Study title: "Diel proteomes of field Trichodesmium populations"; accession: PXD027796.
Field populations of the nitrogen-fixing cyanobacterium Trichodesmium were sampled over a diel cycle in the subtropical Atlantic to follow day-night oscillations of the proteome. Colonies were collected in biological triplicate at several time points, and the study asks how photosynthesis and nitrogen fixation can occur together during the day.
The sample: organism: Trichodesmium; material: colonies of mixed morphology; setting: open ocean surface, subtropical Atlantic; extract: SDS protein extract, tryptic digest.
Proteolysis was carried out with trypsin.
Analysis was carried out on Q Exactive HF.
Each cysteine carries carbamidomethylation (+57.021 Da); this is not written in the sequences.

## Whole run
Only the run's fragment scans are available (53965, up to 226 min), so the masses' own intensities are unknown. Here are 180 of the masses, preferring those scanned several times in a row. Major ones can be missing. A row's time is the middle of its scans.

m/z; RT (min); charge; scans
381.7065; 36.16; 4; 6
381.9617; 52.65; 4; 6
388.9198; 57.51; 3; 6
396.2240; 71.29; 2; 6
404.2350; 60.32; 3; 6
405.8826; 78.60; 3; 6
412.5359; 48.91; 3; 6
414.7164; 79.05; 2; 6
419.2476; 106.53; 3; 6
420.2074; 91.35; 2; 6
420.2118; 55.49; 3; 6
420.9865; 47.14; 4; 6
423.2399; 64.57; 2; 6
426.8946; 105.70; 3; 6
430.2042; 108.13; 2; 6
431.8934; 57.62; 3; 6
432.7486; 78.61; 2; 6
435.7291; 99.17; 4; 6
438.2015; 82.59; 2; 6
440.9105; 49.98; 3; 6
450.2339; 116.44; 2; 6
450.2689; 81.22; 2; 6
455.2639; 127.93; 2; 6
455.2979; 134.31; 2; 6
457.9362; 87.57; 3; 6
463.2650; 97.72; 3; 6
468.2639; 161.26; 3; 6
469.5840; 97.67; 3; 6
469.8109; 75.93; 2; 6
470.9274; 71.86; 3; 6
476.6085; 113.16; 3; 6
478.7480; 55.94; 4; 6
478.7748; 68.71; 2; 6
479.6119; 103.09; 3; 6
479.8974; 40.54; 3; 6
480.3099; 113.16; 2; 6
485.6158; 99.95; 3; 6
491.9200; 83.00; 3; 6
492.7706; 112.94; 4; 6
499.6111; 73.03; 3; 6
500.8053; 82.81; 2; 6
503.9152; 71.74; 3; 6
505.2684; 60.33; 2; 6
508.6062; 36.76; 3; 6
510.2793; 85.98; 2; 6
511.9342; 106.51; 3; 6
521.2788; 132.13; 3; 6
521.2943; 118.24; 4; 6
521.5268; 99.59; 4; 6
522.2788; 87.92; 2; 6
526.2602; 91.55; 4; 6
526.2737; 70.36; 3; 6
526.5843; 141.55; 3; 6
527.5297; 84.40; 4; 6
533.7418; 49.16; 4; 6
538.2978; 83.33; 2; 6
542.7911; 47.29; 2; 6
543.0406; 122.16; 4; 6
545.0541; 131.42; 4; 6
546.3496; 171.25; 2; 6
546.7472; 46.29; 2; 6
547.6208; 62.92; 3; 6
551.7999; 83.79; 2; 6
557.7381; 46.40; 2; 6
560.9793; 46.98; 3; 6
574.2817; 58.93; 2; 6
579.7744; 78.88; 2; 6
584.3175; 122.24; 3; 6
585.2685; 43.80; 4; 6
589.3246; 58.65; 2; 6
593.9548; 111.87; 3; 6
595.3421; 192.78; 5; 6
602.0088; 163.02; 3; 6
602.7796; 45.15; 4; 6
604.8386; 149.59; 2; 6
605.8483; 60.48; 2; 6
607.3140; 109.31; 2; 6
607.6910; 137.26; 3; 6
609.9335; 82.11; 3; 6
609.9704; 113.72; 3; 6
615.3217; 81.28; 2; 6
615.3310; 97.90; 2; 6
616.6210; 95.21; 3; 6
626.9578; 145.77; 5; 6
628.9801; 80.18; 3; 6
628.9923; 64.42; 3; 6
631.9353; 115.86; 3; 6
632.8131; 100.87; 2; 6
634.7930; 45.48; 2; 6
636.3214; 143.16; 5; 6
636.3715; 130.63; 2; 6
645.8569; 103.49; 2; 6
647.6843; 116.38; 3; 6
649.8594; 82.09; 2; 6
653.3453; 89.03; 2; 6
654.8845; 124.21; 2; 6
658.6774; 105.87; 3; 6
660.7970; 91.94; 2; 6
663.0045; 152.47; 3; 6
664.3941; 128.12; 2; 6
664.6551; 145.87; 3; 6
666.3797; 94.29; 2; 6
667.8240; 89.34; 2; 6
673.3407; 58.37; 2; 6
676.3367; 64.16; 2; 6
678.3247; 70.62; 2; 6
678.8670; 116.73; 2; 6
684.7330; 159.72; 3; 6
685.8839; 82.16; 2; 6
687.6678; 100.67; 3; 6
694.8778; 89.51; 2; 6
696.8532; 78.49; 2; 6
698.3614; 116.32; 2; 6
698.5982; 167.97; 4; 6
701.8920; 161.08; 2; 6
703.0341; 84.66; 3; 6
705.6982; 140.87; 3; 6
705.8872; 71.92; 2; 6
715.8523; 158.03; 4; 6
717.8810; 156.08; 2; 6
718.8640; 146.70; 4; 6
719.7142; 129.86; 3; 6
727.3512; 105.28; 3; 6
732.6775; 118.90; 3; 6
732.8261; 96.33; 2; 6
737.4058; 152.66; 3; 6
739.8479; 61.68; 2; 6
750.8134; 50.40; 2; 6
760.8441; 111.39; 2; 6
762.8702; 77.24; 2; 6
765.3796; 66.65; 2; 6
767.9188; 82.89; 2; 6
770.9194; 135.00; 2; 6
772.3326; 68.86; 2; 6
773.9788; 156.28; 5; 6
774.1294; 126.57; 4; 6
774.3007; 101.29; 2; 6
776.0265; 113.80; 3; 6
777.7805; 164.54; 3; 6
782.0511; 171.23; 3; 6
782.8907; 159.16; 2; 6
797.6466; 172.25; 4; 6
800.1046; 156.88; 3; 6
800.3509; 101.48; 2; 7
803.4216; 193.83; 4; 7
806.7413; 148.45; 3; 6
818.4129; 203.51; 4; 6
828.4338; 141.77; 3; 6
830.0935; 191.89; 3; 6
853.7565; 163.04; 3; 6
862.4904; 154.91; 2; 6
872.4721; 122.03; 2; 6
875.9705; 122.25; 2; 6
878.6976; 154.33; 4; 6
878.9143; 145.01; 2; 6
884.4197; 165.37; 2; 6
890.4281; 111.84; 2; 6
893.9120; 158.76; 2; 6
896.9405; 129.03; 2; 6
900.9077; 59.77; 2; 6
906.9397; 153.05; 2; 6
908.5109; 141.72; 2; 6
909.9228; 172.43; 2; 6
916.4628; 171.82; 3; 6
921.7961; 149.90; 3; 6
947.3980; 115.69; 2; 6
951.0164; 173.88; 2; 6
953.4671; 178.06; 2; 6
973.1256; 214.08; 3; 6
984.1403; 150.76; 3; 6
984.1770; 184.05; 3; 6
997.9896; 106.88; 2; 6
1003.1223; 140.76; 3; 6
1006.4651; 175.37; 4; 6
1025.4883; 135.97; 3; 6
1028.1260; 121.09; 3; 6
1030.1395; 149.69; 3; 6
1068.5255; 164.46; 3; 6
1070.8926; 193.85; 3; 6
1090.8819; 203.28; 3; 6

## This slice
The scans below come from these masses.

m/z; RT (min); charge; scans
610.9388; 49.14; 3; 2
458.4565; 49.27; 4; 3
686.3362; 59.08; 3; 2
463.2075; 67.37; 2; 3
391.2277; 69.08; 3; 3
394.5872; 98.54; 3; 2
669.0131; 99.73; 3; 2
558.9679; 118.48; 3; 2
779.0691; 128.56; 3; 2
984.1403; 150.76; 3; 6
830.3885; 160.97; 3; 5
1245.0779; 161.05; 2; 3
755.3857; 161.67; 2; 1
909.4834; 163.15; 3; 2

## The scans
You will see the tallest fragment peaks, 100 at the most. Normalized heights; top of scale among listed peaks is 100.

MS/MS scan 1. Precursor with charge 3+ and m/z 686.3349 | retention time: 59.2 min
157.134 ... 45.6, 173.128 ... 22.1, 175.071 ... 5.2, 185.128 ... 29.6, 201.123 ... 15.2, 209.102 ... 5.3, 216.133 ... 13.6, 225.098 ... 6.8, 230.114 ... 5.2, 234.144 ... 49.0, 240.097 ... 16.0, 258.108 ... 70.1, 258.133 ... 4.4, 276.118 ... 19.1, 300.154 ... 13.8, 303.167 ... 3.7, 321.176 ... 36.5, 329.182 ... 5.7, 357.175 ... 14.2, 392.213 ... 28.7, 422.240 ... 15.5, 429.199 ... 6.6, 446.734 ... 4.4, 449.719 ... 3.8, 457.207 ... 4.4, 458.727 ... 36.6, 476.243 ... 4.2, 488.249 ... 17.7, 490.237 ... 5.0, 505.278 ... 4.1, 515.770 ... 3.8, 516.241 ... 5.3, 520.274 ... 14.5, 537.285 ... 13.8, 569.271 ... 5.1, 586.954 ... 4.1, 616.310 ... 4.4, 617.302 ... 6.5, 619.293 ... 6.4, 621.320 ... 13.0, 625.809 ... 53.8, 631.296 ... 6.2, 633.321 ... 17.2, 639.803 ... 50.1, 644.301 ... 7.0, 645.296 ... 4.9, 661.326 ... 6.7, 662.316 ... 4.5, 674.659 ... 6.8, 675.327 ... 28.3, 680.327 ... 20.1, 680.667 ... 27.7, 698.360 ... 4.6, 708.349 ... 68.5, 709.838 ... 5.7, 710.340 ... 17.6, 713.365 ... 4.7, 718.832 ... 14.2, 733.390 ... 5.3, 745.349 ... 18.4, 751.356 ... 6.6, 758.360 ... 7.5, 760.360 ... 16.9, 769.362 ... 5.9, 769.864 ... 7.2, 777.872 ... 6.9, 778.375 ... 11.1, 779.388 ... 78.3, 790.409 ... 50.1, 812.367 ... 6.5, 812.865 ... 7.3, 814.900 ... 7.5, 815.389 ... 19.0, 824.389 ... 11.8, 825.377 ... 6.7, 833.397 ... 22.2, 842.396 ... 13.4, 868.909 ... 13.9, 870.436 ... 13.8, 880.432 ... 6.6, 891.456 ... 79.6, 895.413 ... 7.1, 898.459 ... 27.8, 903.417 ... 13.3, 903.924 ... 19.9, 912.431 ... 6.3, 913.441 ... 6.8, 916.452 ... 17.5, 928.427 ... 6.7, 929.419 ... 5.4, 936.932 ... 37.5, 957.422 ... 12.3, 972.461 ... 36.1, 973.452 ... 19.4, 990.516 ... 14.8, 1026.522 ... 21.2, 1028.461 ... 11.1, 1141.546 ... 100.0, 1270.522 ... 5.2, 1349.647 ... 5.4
ID: unknown

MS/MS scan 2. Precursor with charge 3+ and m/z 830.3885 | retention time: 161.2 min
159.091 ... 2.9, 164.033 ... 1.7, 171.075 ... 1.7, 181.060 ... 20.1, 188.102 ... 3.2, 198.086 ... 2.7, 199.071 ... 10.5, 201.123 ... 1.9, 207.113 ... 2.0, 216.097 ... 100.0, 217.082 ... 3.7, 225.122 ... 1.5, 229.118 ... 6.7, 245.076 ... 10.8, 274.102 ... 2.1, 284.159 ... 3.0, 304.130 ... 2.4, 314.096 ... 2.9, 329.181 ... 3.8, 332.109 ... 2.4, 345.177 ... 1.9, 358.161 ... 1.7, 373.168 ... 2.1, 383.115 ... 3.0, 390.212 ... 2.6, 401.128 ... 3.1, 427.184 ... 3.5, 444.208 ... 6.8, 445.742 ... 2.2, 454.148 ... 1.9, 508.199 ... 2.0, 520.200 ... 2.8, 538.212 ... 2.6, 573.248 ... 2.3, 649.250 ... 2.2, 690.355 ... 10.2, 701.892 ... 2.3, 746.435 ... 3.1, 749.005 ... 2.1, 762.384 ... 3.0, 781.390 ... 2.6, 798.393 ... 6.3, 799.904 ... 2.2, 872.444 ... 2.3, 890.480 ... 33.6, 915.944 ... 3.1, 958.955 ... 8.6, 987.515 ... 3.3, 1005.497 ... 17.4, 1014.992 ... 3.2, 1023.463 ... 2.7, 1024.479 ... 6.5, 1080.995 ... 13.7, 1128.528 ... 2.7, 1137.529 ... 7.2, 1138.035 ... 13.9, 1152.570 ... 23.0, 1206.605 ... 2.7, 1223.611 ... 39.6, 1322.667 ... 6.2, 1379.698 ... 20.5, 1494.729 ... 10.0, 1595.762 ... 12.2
ID: SQIDESSFTDGVAFDGSSIRGWK
Confidence in the match: 99%
What each peak is: b2 = 216.097, y11 = 1223.611, y8 = 890.480, y10 = 1152.570, y13 = 1379.698, y9 = 1005.497, y21^2 M+1 = 1138.035, y20^2 = 1080.995, y15 = 1595.762, int DE = 245.076, b2-NH3 = 199.071, y13^2 = 690.355, y14 = 1494.729, y18^2 = 958.955, y21^2 = 1137.529, b4 = 444.208, int ID = 229.118, y15^2 = 798.393, y12 = 1322.667, b3 = 329.181, int ES = 217.082, b4-NH3 = 427.184, a2 = 188.102, y6 = 746.435, immonium W = 159.091, int DES-H2O = 314.096, y11-NH3 = 1206.605, y21-H2O^2 = 1128.528, b2-H2O = 198.086, y19^2 = 1023.463, y3 = 390.212, int DES = 332.109, b5 = 573.248, y8^2 = 445.742, int TDG = 274.102, int TDGV = 373.168, int GSSI = 345.177, int SI = 201.123, int IDE = 358.161

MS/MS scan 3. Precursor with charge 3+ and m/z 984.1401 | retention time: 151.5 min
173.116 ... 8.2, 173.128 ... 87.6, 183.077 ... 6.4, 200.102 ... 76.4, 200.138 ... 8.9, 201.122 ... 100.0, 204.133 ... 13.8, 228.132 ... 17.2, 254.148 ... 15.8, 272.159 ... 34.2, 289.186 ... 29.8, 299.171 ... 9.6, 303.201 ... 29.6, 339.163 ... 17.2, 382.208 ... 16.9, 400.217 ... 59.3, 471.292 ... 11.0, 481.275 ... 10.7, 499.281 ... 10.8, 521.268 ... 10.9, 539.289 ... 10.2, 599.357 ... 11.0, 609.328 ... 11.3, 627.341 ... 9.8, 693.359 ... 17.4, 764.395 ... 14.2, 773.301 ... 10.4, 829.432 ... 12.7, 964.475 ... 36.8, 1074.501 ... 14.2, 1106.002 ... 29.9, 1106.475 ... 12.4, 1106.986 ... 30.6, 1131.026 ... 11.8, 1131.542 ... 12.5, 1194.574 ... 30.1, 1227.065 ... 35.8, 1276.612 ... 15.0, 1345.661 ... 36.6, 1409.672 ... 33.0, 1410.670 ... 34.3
ID: not identified

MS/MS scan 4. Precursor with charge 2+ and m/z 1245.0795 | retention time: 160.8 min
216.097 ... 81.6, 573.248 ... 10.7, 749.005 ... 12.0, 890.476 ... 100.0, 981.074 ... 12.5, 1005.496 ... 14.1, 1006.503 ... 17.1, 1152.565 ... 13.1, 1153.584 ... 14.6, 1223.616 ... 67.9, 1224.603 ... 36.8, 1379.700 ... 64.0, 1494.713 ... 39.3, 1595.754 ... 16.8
Same neutral mass as scan 2, at another charge and at about the same time. Shared peaks include that scan's b5, y8, y9, y10, y11, y13, y14 and y15.
ID: SQIDESSFTDGVAFDGSSIRGWK
Confidence in the match: 90%
What each peak is: y8 = 890.476, b2 = 216.097, y11 = 1223.616, y13 = 1379.700, y14 = 1494.713, y9 M+1 = 1006.503, y15 = 1595.754, y9 = 1005.496, y10 = 1152.565, b5 = 573.248

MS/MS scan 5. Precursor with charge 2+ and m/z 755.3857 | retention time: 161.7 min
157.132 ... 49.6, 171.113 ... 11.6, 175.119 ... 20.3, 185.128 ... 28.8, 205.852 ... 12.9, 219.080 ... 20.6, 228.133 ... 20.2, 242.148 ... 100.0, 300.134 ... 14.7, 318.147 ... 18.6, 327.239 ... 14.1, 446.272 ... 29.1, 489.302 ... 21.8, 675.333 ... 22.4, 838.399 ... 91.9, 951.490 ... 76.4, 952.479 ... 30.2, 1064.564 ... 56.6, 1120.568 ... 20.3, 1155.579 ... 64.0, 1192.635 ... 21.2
ID: MSVQLLYNDALSR
Confidence in the match: 90%
What each peak is: int QL = 242.148, y7 = 838.399, y8 = 951.490, y9 = 1064.564, int AL-CO = 157.132, y4 = 446.272, int AL = 185.128, y6 = 675.333, y10 = 1192.635, b2 = 219.080, y1 = 175.119, int VQ = 228.133, b3 = 318.147, b3-H2O = 300.134

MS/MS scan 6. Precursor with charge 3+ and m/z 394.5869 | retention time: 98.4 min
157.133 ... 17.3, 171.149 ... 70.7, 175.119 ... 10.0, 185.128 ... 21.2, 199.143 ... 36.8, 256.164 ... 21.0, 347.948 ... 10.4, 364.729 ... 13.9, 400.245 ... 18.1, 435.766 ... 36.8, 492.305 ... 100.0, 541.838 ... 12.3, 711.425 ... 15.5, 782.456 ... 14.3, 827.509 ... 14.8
ID: VVLAAALVNRR
Confidence in the match: 99%
What each peak is: y9^2 = 492.305, a2 = 171.149, b2 = 199.143, y8^2 = 435.766, int LA = 185.128, int LAA = 256.164, y7^2 = 400.245, int LA-CO = 157.133, y6-NH3 = 711.425, y7-NH3 = 782.456, y6^2 = 364.729, y10^2 = 541.838, y1 = 175.119

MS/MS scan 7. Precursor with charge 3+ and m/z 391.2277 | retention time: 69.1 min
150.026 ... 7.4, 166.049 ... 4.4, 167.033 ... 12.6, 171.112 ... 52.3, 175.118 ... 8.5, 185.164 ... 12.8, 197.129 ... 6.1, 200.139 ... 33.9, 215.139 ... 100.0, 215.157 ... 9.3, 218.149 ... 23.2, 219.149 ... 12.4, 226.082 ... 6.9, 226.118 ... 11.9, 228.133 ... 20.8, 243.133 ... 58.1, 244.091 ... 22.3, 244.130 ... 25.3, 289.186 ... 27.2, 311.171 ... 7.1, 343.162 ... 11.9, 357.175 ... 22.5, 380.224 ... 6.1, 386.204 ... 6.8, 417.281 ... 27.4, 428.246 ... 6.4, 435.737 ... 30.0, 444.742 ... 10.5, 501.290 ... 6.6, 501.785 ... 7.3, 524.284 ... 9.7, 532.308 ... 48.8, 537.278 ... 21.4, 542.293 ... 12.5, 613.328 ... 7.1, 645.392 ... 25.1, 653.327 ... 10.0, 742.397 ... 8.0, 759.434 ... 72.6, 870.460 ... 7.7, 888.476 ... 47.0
ID: no peptide assigned

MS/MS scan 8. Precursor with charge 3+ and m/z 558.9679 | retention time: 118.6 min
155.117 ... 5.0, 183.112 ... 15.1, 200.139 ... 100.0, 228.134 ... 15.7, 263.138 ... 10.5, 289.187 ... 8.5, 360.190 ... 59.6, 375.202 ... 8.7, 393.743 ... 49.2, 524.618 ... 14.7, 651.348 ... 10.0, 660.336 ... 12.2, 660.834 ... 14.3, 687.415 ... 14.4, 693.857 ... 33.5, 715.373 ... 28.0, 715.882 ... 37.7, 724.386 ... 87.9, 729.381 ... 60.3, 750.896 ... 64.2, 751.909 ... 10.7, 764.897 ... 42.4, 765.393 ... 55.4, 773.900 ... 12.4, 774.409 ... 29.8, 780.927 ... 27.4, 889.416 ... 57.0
ID: NLFREGGDVIREAAK
Confidence in the match: 99%
What each peak is: a2 = 200.139, y13^2 = 724.386, b13^2 = 729.381, b8 = 889.416, b14^2 M+1 = 765.393, y7^2 = 393.743, b14^2 = 764.897, y13-H2O^2 M+1 = 715.882, b12^2 = 693.857, y13-H2O^2 = 715.373, y14^2 = 780.927, b2 = 228.134, y6 = 687.415, b3 = 375.202, y3 = 289.187

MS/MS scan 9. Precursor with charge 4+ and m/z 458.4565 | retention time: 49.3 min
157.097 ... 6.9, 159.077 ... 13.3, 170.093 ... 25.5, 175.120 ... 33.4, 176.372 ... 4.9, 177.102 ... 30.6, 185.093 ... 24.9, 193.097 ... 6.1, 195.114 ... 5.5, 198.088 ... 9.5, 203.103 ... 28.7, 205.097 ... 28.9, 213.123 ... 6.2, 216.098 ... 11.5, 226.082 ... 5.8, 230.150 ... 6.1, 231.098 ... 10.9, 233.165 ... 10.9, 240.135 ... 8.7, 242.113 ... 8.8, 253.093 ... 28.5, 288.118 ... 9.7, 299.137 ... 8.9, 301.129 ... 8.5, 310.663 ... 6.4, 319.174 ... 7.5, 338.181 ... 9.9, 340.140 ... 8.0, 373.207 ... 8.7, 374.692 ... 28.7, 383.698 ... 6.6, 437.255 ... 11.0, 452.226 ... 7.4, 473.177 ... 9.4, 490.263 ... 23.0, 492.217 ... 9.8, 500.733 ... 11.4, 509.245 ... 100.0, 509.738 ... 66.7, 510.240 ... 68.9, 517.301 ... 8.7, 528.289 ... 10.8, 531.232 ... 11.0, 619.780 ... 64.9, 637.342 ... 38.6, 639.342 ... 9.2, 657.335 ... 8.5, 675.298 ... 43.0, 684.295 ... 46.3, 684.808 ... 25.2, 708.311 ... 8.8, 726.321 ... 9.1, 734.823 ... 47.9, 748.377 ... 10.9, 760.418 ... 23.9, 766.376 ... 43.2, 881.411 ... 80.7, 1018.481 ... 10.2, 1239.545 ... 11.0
ID: FGGTTEGYHDEKGNYR
Confidence in the match: 99%
What each peak is: y4 = 509.245, y7 = 881.411, y8^2 M+1 = 510.240, y8^2 = 509.738, y10^2 = 619.780, y12^2 = 734.823, y11^2 = 684.295, y6 = 766.376, y11-H2O^2 = 675.298, y5 = 637.342, y1 = 175.120, a2 = 177.102, b2 = 205.097, y6-H2O^2 = 374.692, int TT = 203.103, int HD = 253.093, int TT-H2O = 185.093, int GT = 159.077, int GGT = 216.098, y8-H2O^2 = 500.733, y6-H2O = 748.377, int TE = 231.098, y8 = 1018.481, y2 = 338.181, y4-NH3 = 492.217, int TEG = 288.118, int GGT-H2O = 198.088, int GYHD = 473.177, y12-NH3^2 = 726.321, int YH = 301.129, y5^2 = 319.174, y3 = 452.226, y6^2 = 383.698, y5-NH3^2 = 310.663, y5^3 = 213.123

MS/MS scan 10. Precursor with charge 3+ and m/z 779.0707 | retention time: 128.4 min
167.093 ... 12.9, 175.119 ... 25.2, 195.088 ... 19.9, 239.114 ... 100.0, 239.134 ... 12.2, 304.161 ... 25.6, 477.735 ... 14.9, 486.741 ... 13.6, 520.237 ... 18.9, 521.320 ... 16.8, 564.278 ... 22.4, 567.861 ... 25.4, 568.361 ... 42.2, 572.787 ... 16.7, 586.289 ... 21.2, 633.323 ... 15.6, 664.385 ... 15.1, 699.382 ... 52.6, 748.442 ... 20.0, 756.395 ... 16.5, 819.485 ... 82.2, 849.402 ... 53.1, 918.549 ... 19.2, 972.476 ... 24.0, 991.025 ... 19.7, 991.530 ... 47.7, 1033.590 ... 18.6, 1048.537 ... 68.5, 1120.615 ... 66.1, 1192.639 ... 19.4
ID: TARQELGTDATASDVANLAFKR
Confidence in the match: 99%
What each peak is: y7 = 819.485, y10 = 1120.615, b6 = 699.382, y1 = 175.119, b9 = 972.476, b11-NH3^2 = 564.278, b5 = 586.289, y6 = 748.442, y8 = 918.549, y9 = 1033.590, y4 = 521.320, b11^2 = 572.787, b7 = 756.395, b9-H2O^2 = 477.735, b9^2 = 486.741

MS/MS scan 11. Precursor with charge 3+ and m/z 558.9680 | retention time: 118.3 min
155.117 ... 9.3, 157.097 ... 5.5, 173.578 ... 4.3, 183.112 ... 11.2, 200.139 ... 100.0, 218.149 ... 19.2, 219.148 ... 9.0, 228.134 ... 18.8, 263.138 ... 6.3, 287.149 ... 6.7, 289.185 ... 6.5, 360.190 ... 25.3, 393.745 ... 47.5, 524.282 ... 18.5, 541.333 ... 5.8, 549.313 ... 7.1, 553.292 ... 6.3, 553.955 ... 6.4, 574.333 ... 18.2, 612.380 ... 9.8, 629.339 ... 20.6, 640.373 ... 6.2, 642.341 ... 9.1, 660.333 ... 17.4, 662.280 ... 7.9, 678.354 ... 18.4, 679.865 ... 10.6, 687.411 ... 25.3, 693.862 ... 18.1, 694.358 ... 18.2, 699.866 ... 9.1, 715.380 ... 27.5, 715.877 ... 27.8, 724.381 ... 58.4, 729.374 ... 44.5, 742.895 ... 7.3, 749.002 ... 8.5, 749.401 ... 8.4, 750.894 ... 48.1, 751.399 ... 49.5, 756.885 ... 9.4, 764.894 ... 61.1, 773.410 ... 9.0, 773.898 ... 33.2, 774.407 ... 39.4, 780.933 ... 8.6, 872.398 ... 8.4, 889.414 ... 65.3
The same precursor as scan 8 and at about the same time. Shared peaks include that scan's b12^2, b13^2, b14^2, y3, y6, y7^2, y13^2 and y14^2.
ID: NLFREGGDVIREAAK
Confidence in the match: 99%
What each peak is: a2 = 200.139, b8 = 889.414, b14^2 = 764.894, y13^2 = 724.381, y7^2 = 393.745, b13^2 = 729.374, y13-NH3^2 = 715.877, y13-H2O^2 = 715.380, y6 = 687.411, b11^2 = 629.339, y2 = 218.149, b2 = 228.134, y5 = 574.333, b12^2 M+1 = 694.358, b12^2 = 693.862, b5-H2O = 642.341, y14^2 = 780.933, b8-NH3 = 872.398, y3 = 289.185, precursor-NH3^3 = 553.292

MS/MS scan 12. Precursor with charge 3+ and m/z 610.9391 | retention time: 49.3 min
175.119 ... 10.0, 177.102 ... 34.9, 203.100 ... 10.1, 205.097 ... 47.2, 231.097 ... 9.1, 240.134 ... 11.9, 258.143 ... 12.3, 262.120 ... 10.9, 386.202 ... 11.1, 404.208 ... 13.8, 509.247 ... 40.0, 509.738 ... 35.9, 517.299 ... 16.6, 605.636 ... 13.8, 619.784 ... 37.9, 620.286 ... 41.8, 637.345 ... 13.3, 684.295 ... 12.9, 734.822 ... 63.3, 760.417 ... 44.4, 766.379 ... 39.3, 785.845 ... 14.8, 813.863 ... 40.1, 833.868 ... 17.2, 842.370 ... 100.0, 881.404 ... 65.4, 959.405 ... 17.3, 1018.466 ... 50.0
Same neutral mass as scan 9, in a different charge state and at about the same time. The peaks in common include scan 9's y5, y6, y7, y8, y8^2, y10^2, y11^2 and y12^2.
ID: FGGTTEGYHDEKGNYR
Confidence in the match: 99%
What each peak is: y15^2 = 842.370, y7 = 881.404, y12^2 = 734.822, y8 = 1018.466, b2 = 205.097, y10^2 M+1 = 620.286, y14^2 = 813.863, y4 = 509.247, y6 = 766.379, y10^2 = 619.784, y8^2 = 509.738, a2 = 177.102, y15-NH3^2 = 833.868, y5 = 637.345, y11^2 = 684.295, int EK = 258.143, int EK-H2O = 240.134, b3 = 262.120, int TT = 203.100, y1 = 175.119, int TE = 231.097

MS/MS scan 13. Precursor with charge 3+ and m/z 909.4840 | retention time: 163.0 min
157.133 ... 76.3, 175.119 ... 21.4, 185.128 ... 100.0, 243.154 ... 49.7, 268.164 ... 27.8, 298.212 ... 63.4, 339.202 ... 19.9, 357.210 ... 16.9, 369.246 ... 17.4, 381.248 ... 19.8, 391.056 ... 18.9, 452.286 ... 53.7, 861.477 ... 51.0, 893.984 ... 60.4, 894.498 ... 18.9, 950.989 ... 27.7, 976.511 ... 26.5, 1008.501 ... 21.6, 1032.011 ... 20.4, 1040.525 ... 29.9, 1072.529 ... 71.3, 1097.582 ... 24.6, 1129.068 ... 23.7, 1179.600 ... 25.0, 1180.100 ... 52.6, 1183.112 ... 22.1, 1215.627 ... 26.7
ID: AIIATIQDDSPVLRPEM(+15.99)ATSLALER
Confidence in the match: 90%
What each peak is: b2 = 185.128, a2 = 157.133, y19^2 = 1072.529, b3 = 298.212, b5-H2O = 452.286, y21^2 M+1 = 1180.100, y19-CH4SO^2 = 1040.525, y17^2 = 950.989, y21^2 = 1179.600, y20^2 = 1129.068, y18^2 = 1008.501, y1 = 175.119, b4 = 369.246

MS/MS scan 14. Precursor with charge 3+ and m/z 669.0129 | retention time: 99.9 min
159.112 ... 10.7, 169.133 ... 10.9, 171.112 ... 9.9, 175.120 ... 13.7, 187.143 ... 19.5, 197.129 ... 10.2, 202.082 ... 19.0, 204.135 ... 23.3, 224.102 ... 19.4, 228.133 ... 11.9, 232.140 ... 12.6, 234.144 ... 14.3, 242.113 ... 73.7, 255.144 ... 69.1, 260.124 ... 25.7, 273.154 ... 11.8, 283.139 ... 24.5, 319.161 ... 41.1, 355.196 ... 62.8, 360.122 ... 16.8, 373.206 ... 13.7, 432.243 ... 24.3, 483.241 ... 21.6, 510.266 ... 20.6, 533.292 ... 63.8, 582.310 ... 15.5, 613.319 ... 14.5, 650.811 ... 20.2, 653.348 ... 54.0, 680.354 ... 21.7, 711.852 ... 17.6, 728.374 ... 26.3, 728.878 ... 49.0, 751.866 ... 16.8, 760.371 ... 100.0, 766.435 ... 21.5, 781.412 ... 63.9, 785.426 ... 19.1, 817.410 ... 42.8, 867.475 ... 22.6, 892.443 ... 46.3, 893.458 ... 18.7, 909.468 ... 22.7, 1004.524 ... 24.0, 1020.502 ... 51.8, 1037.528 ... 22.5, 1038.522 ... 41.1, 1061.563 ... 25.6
ID: ASTIIPDM(+15.99)VGHTIAVHNGR
Confidence in the match: 99%
What each peak is: y14^2 = 760.371, b3-H2O = 242.113, b8-CH4SO = 781.412, b4-H2O = 355.196, y6 = 653.348, y14-CH4SO^2 = 728.374, b3 = 260.124, y10 = 1061.563, y9 = 1004.524, y8 = 867.475, b7-H2O = 680.354, y4 = 483.241, y7 = 766.435, y13^2 = 711.852, int PDM(+15.99) = 360.122, y14-NH3^2 = 751.866, y5 = 582.310, y1 = 175.120, b4 = 373.206, y2 = 232.140

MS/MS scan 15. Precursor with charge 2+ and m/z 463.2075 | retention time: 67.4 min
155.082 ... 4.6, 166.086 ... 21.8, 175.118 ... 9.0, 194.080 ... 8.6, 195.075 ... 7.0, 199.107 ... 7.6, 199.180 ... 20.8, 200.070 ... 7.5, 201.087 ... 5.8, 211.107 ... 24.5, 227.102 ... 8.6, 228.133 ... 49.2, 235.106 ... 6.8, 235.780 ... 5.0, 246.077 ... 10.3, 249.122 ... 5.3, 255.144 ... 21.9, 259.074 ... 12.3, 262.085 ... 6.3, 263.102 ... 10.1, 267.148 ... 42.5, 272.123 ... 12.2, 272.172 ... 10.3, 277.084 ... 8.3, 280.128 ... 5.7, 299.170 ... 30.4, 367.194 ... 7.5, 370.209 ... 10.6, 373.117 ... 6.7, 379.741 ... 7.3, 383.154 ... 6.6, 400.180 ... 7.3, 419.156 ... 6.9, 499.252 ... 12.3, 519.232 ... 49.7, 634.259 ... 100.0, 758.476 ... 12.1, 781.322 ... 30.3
ID: VQAAEM(+15.99)NF
Confidence in the match: 99%
What each peak is: b2 = 228.133, b3 = 299.170, b2-NH3 = 211.107, y1 = 166.086, b5 = 499.252, int AAE = 272.123, b4 = 370.209, y2-NH3 = 263.102, int QAAE = 400.180, int AAEM(+15.99) = 419.156, y2 = 280.128

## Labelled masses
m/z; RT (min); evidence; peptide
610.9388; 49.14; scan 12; FGGTTEGYHDEKGNYR
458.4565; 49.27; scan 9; FGGTTEGYHDEKGNYR
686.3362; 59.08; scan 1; no label
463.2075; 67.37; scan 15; VQAAEM(+15.99)NF
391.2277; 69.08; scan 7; no label
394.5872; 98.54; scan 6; VVLAAALVNRR
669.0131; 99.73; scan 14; ASTIIPDM(+15.99)VGHTIAVHNGR
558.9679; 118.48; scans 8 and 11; NLFREGGDVIREAAK
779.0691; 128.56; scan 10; TARQELGTDATASDVANLAFKR
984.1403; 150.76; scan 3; no label
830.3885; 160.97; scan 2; SQIDESSFTDGVAFDGSSIRGWK
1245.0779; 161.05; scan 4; SQIDESSFTDGVAFDGSSIRGWK
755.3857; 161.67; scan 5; MSVQLLYNDALSR
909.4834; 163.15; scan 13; AIIATIQDDSPVLRPEM(+15.99)ATSLALER